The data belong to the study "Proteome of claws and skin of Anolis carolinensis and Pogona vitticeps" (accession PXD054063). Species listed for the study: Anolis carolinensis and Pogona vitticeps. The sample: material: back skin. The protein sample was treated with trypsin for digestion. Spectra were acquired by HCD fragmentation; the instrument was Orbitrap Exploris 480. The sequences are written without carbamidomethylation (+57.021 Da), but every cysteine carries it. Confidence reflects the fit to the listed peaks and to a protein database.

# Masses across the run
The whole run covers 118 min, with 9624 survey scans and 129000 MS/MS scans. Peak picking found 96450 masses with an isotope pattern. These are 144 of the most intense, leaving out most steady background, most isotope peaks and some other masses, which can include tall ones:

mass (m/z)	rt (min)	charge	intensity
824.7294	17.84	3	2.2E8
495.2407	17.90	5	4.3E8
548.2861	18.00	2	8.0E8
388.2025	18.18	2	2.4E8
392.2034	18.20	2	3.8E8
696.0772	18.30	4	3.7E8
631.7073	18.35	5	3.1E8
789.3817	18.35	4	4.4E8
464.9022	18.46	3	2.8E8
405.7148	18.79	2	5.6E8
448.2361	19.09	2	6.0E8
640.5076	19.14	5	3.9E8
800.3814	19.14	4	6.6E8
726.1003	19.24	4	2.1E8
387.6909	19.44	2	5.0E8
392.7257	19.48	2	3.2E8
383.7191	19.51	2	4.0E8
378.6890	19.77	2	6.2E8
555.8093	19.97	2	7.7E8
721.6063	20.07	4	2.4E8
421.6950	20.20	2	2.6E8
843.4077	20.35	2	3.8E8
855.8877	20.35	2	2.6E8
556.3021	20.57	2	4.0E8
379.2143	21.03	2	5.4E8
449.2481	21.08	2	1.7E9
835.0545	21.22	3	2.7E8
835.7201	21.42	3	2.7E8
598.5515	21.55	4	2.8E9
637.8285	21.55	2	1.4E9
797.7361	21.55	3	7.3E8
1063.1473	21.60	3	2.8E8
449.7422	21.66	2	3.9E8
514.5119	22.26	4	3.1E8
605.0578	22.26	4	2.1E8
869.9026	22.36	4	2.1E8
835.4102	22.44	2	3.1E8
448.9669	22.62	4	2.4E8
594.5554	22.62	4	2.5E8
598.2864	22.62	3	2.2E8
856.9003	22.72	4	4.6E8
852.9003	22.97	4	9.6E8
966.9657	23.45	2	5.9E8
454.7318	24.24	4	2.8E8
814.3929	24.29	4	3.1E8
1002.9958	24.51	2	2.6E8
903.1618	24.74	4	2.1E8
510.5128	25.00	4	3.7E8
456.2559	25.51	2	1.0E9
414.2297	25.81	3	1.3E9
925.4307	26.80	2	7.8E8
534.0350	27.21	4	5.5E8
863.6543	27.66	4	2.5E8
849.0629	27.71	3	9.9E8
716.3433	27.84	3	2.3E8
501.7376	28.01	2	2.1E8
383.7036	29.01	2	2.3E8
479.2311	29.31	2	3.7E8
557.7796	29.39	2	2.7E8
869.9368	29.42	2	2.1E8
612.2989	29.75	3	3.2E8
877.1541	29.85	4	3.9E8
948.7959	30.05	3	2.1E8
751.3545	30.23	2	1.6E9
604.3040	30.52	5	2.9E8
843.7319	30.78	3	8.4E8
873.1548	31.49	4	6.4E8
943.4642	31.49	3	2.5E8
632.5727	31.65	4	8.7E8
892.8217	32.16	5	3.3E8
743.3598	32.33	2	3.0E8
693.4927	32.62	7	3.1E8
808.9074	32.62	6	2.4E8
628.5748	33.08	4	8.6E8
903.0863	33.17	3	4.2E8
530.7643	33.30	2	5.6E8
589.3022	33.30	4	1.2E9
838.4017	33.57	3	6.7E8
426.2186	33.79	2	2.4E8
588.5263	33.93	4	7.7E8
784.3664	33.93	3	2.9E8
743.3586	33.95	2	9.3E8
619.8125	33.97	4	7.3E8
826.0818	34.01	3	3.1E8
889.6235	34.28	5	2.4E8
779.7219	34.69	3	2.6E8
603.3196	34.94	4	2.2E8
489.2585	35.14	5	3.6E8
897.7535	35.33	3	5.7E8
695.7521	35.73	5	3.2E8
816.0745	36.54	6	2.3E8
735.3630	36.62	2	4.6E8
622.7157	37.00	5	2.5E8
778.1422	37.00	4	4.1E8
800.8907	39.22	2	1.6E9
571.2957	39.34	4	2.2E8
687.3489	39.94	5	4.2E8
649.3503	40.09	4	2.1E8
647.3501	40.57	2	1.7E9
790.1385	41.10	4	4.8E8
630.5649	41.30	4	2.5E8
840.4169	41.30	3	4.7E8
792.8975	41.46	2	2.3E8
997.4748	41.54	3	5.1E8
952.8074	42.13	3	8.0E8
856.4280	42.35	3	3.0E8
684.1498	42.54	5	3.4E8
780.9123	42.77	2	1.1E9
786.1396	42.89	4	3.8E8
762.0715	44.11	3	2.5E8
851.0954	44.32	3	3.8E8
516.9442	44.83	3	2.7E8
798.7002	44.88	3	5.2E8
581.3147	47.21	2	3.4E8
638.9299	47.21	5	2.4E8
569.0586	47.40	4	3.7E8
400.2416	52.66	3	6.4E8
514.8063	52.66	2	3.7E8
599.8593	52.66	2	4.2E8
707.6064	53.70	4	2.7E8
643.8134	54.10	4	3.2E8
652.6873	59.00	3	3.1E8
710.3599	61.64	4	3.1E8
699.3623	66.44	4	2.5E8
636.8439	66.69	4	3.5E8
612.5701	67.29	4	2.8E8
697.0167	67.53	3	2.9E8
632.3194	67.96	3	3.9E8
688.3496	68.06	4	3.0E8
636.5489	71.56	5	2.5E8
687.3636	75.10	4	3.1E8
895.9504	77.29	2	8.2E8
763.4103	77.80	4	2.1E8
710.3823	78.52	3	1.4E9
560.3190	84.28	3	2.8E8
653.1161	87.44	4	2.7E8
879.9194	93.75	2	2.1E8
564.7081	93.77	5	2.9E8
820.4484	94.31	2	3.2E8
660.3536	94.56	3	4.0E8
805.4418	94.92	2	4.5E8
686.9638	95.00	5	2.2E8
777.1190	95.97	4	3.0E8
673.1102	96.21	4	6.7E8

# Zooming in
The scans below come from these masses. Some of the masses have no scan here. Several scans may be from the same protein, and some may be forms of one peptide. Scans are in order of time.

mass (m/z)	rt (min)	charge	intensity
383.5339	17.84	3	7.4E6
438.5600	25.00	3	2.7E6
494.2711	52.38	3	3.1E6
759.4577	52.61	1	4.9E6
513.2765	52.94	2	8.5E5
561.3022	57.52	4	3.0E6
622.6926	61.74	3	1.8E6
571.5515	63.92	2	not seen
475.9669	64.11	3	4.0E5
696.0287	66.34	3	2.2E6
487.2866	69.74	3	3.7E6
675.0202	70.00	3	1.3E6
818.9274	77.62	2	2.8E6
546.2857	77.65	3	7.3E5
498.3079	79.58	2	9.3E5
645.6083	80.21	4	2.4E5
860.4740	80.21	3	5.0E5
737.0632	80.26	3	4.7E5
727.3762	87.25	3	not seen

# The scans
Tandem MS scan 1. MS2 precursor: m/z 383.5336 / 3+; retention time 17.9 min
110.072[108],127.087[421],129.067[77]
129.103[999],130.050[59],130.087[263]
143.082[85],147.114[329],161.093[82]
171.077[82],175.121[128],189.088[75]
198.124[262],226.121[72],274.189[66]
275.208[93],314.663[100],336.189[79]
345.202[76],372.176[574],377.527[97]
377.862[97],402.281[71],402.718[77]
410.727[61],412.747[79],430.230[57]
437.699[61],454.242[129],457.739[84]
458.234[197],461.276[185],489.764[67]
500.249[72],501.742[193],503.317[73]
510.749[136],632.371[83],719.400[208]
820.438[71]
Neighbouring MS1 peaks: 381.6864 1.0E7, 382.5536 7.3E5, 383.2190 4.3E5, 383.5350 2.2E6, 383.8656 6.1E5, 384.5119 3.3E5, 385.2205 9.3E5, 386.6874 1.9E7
Assignments: 175.12 is y1 | 274.19 is y2 | 336.19 is y6-H2O²⁺ | 345.20 is y6²⁺ | 402.28 is y3 | 402.72 is y7²⁺ | 437.70 is b8²⁺ | 457.74 is y8-H2O²⁺ | 458.23 is y8-NH3²⁺ | 632.37 is y5
Top candidate: NTQDGTEKVR at M+1, 0.90
Source protein: Collagen alpha-1(VII) chain isoform X1 (COL7A1, A0ABM5FJS4)

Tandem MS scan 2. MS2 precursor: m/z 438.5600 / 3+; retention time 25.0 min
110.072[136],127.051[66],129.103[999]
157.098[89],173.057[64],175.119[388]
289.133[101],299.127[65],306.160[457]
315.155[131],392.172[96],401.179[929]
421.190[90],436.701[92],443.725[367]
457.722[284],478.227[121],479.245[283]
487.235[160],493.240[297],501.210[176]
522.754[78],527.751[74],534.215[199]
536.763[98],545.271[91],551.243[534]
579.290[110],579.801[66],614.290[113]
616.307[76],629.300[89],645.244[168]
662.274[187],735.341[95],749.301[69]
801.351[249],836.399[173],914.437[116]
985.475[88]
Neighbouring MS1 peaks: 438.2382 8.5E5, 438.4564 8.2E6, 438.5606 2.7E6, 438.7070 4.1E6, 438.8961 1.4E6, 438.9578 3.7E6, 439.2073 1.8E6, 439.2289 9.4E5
Assignments: 110.07 is imm H | 129.10 is a2 | 157.10 is b2 | 421.19 is y3 | 478.23 is y8-H2O²⁺ | 487.24 is y8²⁺ | 522.75 is y9²⁺ | 579.29 is y10²⁺ | 735.34 is y6 | 836.40 is y7
Top candidate: GVLAHTSNICNK, 0.90
Source protein: Vitamin D-binding protein (GC, A0ABM5GKK9)

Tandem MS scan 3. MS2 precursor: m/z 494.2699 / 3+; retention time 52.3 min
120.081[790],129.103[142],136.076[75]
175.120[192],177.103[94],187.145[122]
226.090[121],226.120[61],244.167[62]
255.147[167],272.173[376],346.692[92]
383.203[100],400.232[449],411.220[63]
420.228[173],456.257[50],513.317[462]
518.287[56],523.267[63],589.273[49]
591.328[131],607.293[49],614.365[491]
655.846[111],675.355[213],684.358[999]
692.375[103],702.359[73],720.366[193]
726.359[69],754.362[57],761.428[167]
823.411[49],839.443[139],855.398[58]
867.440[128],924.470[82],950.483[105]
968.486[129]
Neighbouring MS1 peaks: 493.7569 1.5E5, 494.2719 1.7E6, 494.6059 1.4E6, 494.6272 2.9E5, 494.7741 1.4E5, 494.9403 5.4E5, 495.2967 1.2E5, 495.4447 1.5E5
Assignments: 120.08 is imm F | 136.08 is imm Y | 175.12 is y1 | 226.12 is internal QP | 255.15 is y2-NH3 | 272.17 is y2 | 383.20 is y3-NH3 | 400.23 is y3 | 456.26 is b4 | 513.32 is y4 | 591.33 is y9²⁺ | 614.37 is y5 | 655.85 is y10²⁺ | 675.36 is y11-H2O²⁺ | 684.36 is y11²⁺ | 692.38 is a6 | 702.36 is b6-H2O | 720.37 is b6 | 761.43 is y6 | 839.44 is a7 | 867.44 is b7 | 950.48 is b8-H2O | 968.49 is b8
Top candidate: LGERYTFTIQPR, 0.99
Source protein: Collagen alpha-1(VII) chain isoform X1 (COL7A1, A0ABM5FJS4)

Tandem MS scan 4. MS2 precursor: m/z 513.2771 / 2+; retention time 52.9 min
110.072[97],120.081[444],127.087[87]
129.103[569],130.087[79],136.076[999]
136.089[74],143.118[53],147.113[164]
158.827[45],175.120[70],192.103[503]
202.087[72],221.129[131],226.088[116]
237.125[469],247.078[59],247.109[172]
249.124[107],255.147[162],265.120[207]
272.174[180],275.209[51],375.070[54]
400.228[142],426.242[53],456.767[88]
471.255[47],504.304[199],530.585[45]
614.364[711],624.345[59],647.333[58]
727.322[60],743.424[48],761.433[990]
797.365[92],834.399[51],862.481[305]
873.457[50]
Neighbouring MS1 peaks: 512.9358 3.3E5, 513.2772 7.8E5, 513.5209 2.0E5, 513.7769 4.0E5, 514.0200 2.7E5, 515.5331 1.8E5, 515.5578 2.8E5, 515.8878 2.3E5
Against scan 3, the neutral mass is about 455.25 Da lighter. The peaks in common include scan 3's y1, y2, y3, y5 and y6. Shifted by that mass: that scan's b6 to 265.12 (b2 here).
Assignments: 120.08 is imm F | 136.08 is imm Y | 175.12 is y1 | 221.13 is internal TF-CO | 237.13 is a2 | 247.11 is b2-H2O | 249.12 is internal TF | 255.15 is y2-NH3 | 265.12 is b2 | 272.17 is y2 | 400.23 is y3 | 614.36 is y5 | 743.42 is y6-H2O | 761.43 is y6 | 834.40 is b7-NH3 | 862.48 is y7
Top candidate: YTFTIQPR, 0.99
Source protein: Collagen alpha-1(VII) chain isoform X1 (COL7A1, A0ABM5FJS4)

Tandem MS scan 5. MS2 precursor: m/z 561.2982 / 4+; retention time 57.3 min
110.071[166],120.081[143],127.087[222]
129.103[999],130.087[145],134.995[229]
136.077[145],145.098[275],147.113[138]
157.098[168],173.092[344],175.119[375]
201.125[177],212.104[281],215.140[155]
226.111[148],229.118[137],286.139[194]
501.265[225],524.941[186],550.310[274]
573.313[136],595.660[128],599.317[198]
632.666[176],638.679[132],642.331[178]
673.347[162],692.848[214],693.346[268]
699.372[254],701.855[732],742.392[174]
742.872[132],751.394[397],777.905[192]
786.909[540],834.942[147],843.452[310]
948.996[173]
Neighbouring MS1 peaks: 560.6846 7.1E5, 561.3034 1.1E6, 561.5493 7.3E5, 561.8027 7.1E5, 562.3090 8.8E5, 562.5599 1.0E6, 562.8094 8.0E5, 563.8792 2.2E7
Assignments: 129.10 is internal GV-CO | 145.10 is a2 | 157.10 is internal GV | 173.09 is b2 | 175.12 is y1 | 201.13 is internal VE-CO | 212.10 is b3-H2O | 229.12 is internal VE | 286.14 is internal GVE | 501.27 is y13³⁺ | 524.94 is y14³⁺ | 550.31 is y9²⁺ | 595.66 is y16³⁺ | 599.32 is y10-NH3²⁺ | 638.68 is y17³⁺ | 673.35 is y11²⁺ | 692.85 is y12-H2O²⁺ | 693.35 is y12-NH3²⁺ | 701.86 is y12²⁺ | 742.39 is y13-H2O²⁺ | 742.87 is y13-NH3²⁺ | 751.39 is y13²⁺ | 777.91 is y14-H2O²⁺ | 786.91 is y14²⁺ | 834.94 is y15-NH3²⁺ | 843.45 is y15²⁺ | 949.00 is y17-NH3²⁺
Top candidate: ATGVEVLAVGMDGANREQLRR, 0.99
Source protein: Collagen alpha-1(VII) chain isoform X1 (COL7A1, A0ABM5FJS4)

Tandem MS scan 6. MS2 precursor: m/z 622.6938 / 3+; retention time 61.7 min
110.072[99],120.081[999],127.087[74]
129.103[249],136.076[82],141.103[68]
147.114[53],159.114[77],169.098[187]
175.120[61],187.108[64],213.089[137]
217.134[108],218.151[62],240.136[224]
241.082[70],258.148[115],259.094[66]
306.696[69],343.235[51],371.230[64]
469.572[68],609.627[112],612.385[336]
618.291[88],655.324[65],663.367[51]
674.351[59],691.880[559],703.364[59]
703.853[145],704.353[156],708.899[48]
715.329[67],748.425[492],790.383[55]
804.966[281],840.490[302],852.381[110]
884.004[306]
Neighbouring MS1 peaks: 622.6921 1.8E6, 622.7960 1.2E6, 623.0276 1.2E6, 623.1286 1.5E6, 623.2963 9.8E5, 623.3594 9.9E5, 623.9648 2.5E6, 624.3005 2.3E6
Assignments: 159.11 is a2 | 169.10 is b2-H2O | 175.12 is y1 | 187.11 is b2 | 240.14 is b3-H2O | 258.15 is b3 | 306.70 is y5²⁺ | 343.24 is a4 | 371.23 is b4 | 612.39 is y5 | 663.37 is y12²⁺ | 691.88 is y13²⁺ | 748.43 is y14²⁺ | 804.97 is y15²⁺ | 840.49 is y16²⁺ | 884.00 is y17²⁺
Top candidate: VSALIGNREGSAVPLNIR, 0.90
Source protein: Collagen alpha-1(VII) chain isoform X1 (COL7A1, A0ABM5FJS4)

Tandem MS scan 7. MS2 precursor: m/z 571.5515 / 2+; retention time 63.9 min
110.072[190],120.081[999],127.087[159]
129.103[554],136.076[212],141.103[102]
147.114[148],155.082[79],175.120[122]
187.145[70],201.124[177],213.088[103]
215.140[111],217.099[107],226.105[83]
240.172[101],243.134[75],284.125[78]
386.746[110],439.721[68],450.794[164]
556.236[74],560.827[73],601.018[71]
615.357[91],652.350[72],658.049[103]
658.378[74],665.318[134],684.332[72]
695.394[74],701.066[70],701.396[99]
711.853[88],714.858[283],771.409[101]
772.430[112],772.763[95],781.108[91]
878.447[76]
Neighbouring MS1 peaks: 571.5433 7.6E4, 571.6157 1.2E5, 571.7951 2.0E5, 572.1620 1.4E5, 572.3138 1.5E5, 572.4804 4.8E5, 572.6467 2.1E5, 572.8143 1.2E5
Assignments: no ion series assigned
Top candidate: no peptide assigned

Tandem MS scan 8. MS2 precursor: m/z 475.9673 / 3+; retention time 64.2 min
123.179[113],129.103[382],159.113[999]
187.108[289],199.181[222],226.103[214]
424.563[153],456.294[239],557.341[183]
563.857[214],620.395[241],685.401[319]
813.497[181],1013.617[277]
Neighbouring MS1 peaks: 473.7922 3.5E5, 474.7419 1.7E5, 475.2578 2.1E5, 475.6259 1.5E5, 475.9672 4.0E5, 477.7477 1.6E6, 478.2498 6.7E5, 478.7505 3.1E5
Assignments: 159.11 is a2 | 187.11 is b2 | 456.29 is y4 | 557.34 is y5 | 563.86 is y10²⁺ | 620.40 is y11²⁺ | 685.40 is y6 | 813.50 is y7 | 1013.62 is y9
Top candidate: SVLISLKQTPLAR, 0.99
Source protein: Clathrin light chain (CLTB, A0A6J0TED3)

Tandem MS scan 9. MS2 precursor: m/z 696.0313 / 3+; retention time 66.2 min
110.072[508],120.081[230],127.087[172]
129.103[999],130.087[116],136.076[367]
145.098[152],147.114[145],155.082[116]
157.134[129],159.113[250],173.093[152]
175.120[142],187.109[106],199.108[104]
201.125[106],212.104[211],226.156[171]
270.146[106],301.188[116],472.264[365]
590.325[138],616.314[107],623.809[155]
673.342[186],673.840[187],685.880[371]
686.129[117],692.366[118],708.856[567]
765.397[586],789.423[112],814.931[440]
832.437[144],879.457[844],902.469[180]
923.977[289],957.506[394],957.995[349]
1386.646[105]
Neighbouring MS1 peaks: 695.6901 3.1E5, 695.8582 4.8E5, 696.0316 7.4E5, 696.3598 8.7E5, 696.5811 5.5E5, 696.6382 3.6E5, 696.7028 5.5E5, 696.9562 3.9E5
Relative to scan 5, this peptide measures about 156.09 Da lighter. Shared peaks include scan 5's b2 and y1. Moved by the same mass, divided by the ion's charge: that scan's y9²⁺ to 472.26 (y8²⁺ here), y12²⁺ to 623.81 (y11²⁺ here), y13²⁺ to 673.34 (y12²⁺ here), y14²⁺ to 708.86 (y13²⁺ here), y15²⁺ to 765.40 (y14²⁺ here).
Assignments: 145.10 is a2 | 155.08 is b2-H2O | 173.09 is b2 | 175.12 is y1 | 212.10 is b3-H2O | 472.26 is y8²⁺ | 623.81 is y11²⁺ | 673.34 is y12²⁺ | 673.84 is y12²⁺ isotope | 708.86 is y13²⁺ | 765.40 is y14²⁺ | 814.93 is y15²⁺ | 879.46 is y16²⁺ | 957.51 is y18²⁺
Top candidate: ATGVEVLAVGMDGANREQLR, 0.90
Source protein: Collagen alpha-1(VII) chain isoform X1 (COL7A1, A0ABM5FJS4)

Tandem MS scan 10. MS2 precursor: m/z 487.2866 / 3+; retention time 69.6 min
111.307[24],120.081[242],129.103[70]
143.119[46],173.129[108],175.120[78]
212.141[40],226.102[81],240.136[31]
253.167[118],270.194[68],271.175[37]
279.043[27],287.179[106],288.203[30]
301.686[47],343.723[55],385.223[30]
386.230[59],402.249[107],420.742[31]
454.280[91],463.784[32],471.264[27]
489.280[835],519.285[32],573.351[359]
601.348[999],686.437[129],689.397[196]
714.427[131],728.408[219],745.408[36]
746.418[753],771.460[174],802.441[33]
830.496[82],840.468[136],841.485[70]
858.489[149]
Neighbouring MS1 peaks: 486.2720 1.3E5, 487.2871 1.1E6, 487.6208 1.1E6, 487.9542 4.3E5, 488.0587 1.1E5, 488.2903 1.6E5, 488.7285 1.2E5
Assignments: 120.08 is imm F | 175.12 is y1 | 253.17 is b2-NH3 | 270.19 is b2 | 271.18 is y2-NH3 | 288.20 is y2 | 301.69 is y5²⁺ | 385.22 is y3-NH3 | 386.23 is b7²⁺ | 402.25 is y3 | 420.74 is b8-H2O²⁺ | 454.28 is b4 | 471.26 is y4-H2O | 489.28 is y4 | 573.35 is a5 | 601.35 is b5 | 686.44 is a6 | 689.40 is y6 | 714.43 is b6 | 728.41 is y7-H2O | 746.42 is y7 | 771.46 is b7 | 830.50 is a8 | 840.47 is b8-H2O | 841.49 is y8-H2O | 858.49 is b8
Top candidate: IRPSFIGSISNLR, 0.99
Source protein: Collagen alpha-1(VII) chain isoform X1 (COL7A1, A0ABM5FJS4)

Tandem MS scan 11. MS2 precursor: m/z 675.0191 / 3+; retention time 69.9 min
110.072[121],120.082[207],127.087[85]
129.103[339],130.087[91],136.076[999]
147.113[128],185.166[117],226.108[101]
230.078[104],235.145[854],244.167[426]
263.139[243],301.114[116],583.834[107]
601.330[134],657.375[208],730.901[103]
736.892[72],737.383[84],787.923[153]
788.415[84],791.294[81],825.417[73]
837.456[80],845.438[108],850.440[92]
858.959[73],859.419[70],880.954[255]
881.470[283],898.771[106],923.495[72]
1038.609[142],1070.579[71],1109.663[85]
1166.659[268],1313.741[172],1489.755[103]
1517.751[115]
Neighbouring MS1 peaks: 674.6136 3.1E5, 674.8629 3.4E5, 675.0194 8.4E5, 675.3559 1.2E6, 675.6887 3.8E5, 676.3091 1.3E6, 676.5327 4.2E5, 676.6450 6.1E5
Assignments: 120.08 is imm F | 129.10 is y1-H2O | 130.09 is y1-NH3 | 136.08 is imm Y | 147.11 is y1 | 230.08 is internal DN | 235.15 is a2 | 244.17 is y2 | 263.14 is b2 | 301.11 is internal ADN | 583.83 is y11²⁺ | 657.38 is y12²⁺ | 730.90 is y13²⁺ | 787.92 is y14²⁺ | 845.44 is y15²⁺ | 880.95 is y16²⁺ | 1038.61 is y9 | 1109.66 is y10 | 1166.66 is y11 | 1313.74 is y12
Top candidate: YVADNFFGASQIRPNVPK, 0.99
Source protein: Collagen alpha-1(VII) chain isoform X1 (COL7A1, A0ABM5FJS4)

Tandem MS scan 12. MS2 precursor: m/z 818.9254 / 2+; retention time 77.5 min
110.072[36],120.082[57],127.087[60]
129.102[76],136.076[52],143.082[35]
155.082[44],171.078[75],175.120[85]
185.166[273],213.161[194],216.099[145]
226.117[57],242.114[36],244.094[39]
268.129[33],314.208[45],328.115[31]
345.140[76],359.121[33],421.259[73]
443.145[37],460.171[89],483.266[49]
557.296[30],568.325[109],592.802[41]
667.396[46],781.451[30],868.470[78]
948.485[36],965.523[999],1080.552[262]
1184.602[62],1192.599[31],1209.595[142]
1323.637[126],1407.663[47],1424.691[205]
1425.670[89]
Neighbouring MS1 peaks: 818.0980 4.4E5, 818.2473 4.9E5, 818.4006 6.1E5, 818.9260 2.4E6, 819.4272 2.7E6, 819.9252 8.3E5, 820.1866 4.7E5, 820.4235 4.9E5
Assignments: 120.08 is imm F | 175.12 is y1 | 185.17 is a2 | 213.16 is b2 | 216.10 is internal TN | 244.09 is internal NE | 314.21 is b3 | 345.14 is internal TNE | 359.12 is internal NED | 421.26 is y3 | 460.17 is internal TNED | 483.27 is y8²⁺ | 557.30 is b5 | 568.33 is y4 | 667.40 is y5 | 868.47 is y7 | 965.52 is y8 | 1080.55 is y9 | 1209.60 is y10 | 1323.64 is y11 | 1407.66 is y12-NH3 | 1424.69 is y12
Top candidate: LVTNEDPSNVFFVR, 0.99
Source protein: Collagen alpha-1(VII) chain isoform X1 (COL7A1, A0ABM5FJS4)

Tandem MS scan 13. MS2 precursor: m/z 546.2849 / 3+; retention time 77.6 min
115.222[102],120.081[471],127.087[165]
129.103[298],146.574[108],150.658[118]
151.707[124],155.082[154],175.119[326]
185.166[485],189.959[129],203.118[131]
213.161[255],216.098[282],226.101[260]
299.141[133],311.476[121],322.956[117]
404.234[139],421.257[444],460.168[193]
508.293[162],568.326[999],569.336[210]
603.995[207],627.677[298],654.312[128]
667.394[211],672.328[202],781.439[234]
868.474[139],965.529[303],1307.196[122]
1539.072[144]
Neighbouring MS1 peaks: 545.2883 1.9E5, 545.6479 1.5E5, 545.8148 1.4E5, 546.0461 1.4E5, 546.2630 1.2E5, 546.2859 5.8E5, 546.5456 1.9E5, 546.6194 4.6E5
Same neutral mass as scan 12, at another charge and at about the same time. Recurring here: that scan's b2, y1, y3, y4, y5, y7 and y8.
Assignments: 120.08 is imm F | 175.12 is y1 | 185.17 is a2 | 213.16 is b2 | 216.10 is internal TN | 404.23 is y3-NH3 | 421.26 is y3 | 460.17 is internal TNED | 568.33 is y4 | 654.31 is b6-H2O | 667.39 is y5 | 672.33 is b6 | 781.44 is y6 | 868.47 is y7 | 965.53 is y8
Top candidate: LVTNEDPSNVFFVR, 0.99
Source protein: Collagen alpha-1(VII) chain isoform X1 (COL7A1, A0ABM5FJS4)

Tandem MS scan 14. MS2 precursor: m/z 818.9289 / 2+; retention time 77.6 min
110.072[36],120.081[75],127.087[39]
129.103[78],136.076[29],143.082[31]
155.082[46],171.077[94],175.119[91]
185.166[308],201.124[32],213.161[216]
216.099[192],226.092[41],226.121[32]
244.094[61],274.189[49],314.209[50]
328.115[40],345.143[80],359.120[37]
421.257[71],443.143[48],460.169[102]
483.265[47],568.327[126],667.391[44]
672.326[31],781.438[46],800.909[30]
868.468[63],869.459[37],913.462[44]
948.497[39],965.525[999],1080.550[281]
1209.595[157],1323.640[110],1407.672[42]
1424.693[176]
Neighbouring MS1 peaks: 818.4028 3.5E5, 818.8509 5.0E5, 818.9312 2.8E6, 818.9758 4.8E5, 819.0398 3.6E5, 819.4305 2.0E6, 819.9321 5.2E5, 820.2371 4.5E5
Same precursor as scan 12 and at about the same time. Shared peaks include scan 12's y5, y7, y8, y8²⁺, y9, y10, y11 and y12.
Assignments: 120.08 is imm F | 175.12 is y1 | 185.17 is a2 | 201.12 is internal VT | 213.16 is b2 | 216.10 is internal TN | 244.09 is internal NE | 274.19 is y2 | 314.21 is b3 | 345.14 is internal TNE | 359.12 is internal NED | 421.26 is y3 | 460.17 is internal TNED | 483.27 is y8²⁺ | 568.33 is y4 | 667.39 is y5 | 672.33 is b6 | 781.44 is y6 | 868.47 is y7 | 948.50 is y8-NH3 | 965.53 is y8 | 1080.55 is y9 | 1209.60 is y10 | 1323.64 is y11 | 1407.67 is y12-NH3 | 1424.69 is y12
Top candidate: LVTNEDPSNVFFVR, 0.99
Source protein: Collagen alpha-1(VII) chain isoform X1 (COL7A1, A0ABM5FJS4)

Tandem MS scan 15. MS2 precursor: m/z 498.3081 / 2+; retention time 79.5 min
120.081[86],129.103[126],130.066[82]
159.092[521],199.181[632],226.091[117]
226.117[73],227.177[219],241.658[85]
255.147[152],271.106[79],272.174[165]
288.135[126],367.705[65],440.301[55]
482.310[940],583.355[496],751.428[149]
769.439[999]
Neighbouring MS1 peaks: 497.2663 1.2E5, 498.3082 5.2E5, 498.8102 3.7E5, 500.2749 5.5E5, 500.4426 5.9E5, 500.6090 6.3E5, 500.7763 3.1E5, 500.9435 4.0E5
Assignments: 159.09 is imm W | 199.18 is a2 | 227.18 is b2 | 241.66 is y4²⁺ | 255.15 is y2-NH3 | 272.17 is y2 | 288.14 is internal WT | 482.31 is y4 | 583.36 is y5 | 751.43 is y6-H2O | 769.44 is y6
Top candidate: LLWTPIPR, 0.99
Source protein: Collagen alpha-1(VII) chain isoform X1 (COL7A1, A0ABM5FJS4)

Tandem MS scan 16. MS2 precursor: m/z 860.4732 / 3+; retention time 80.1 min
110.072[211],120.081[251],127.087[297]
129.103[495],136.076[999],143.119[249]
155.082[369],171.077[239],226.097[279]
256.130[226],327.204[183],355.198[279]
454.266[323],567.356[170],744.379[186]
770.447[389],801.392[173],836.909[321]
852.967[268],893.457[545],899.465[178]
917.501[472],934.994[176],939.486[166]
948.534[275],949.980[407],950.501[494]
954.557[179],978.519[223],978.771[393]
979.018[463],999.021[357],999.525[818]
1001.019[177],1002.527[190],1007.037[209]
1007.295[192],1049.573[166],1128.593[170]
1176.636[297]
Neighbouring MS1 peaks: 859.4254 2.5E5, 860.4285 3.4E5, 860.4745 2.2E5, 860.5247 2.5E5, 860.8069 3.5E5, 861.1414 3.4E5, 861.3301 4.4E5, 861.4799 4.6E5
Assignments: 129.10 is y1-H2O | 256.13 is internal PGT | 355.20 is internal VPGT | 454.27 is internal PGTVV | 770.45 is y7 | 801.39 is y16²⁺ | 836.91 is y17²⁺ | 893.46 is y18²⁺ | 949.98 is y19²⁺ | 954.56 is y9 | 999.53 is y20²⁺ | 1176.64 is y24²⁺
Top candidate: AGVPGTVVILADGSSADDAIGPARELK, 0.90
Source protein: Collagen alpha-1(VII) chain isoform X1 (COL7A1, A0ABM5FJS4)

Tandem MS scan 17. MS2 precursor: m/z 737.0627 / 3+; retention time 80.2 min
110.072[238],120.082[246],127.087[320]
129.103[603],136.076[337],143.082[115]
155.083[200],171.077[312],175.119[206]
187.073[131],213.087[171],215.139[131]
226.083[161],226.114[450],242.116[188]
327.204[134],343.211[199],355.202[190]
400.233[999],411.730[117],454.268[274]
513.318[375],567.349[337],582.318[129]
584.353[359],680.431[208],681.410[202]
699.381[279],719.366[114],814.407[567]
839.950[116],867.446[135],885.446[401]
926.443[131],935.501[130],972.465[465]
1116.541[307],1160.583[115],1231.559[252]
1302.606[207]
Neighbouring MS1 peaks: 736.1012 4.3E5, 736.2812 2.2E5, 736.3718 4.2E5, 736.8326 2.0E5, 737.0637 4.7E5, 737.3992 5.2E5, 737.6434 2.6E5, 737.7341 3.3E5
Assignments: 127.09 is internal PG-CO | 155.08 is internal PG | 175.12 is y1 | 187.07 is internal AD | 343.21 is y3 | 355.20 is internal VPGT | 400.23 is y4 | 454.27 is internal PGTVV | 513.32 is y5 | 567.35 is internal PGTVVI | 582.32 is b7 | 584.35 is y6 | 699.38 is y7 | 814.41 is y8 | 867.45 is y9-H2O | 885.45 is y9 | 972.47 is y10 | 1116.54 is y12 | 1231.56 is y13 | 1302.61 is y14
Top candidate: AGVPGTVVILADGSSADDAIGPAR, 0.90
Source protein: Collagen alpha-1(VII) chain isoform X1 (COL7A1, A0ABM5FJS4)

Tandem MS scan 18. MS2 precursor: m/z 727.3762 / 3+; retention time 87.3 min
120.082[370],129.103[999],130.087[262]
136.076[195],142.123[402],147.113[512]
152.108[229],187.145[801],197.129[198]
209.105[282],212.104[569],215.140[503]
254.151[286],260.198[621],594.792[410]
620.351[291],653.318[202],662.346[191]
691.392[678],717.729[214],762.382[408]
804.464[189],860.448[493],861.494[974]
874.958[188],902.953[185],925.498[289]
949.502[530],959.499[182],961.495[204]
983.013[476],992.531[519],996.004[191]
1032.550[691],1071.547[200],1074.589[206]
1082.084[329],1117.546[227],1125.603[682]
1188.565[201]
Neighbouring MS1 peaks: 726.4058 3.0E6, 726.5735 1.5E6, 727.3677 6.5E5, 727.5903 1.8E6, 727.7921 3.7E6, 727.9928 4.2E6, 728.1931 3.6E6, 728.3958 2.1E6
Assignments: 120.08 is imm F | 594.79 is b11²⁺ | 620.35 is y5 | 691.39 is y6 | 762.38 is b6 | 804.46 is y7 | 861.49 is y8 | 992.53 is y9 | 1117.55 is b10 | 1188.57 is b11
Top candidate: SLRFEEPSGNAMGIAINFAR, 0.90
Source protein: Collagen alpha-1(VII) chain isoform X1 (COL7A1, A0ABM5FJS4)

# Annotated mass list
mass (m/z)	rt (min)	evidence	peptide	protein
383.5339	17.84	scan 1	NTQDGTEKVR at M+1	COL7A1
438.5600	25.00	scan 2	GVLAHTSNICNK	Vitamin D-binding protein (A0ABM5GKK9)
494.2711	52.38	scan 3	LGERYTFTIQPR	COL7A1
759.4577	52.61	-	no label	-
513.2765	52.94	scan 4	YTFTIQPR	COL7A1
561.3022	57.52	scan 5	ATGVEVLAVGMDGANREQLRR	COL7A1
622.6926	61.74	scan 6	VSALIGNREGSAVPLNIR	COL7A1
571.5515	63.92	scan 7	no label	-
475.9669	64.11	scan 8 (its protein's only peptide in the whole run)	SVLISLKQTPLAR	CLTB (rests on one peptide)
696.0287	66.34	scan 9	ATGVEVLAVGMDGANREQLR	COL7A1
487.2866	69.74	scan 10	IRPSFIGSISNLR	COL7A1
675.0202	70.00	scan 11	YVADNFFGASQIRPNVPK	COL7A1
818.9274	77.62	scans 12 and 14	LVTNEDPSNVFFVR	COL7A1
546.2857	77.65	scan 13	LVTNEDPSNVFFVR	COL7A1
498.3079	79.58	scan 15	LLWTPIPR	COL7A1
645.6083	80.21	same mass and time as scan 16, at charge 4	AGVPGTVVILADGSSADDAIGPARELK	COL7A1
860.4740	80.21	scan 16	AGVPGTVVILADGSSADDAIGPARELK	COL7A1
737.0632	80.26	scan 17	AGVPGTVVILADGSSADDAIGPAR	COL7A1
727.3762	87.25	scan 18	SLRFEEPSGNAMGIAINFAR	COL7A1

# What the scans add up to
- Scans 1, 3, 4, 5, 6, 9, 10, 11, 12, 13, 14, 15, 16, 17 and 18: 13 peptides of Collagen alpha-1(VII) chain isoform X1 (COL7A1, A0ABM5FJS4). These scans cover residues 202-219, 709-718, 742-772, 783-790, 1186-1197, 1289-1308 and 1320-1381 of its 3179 residues.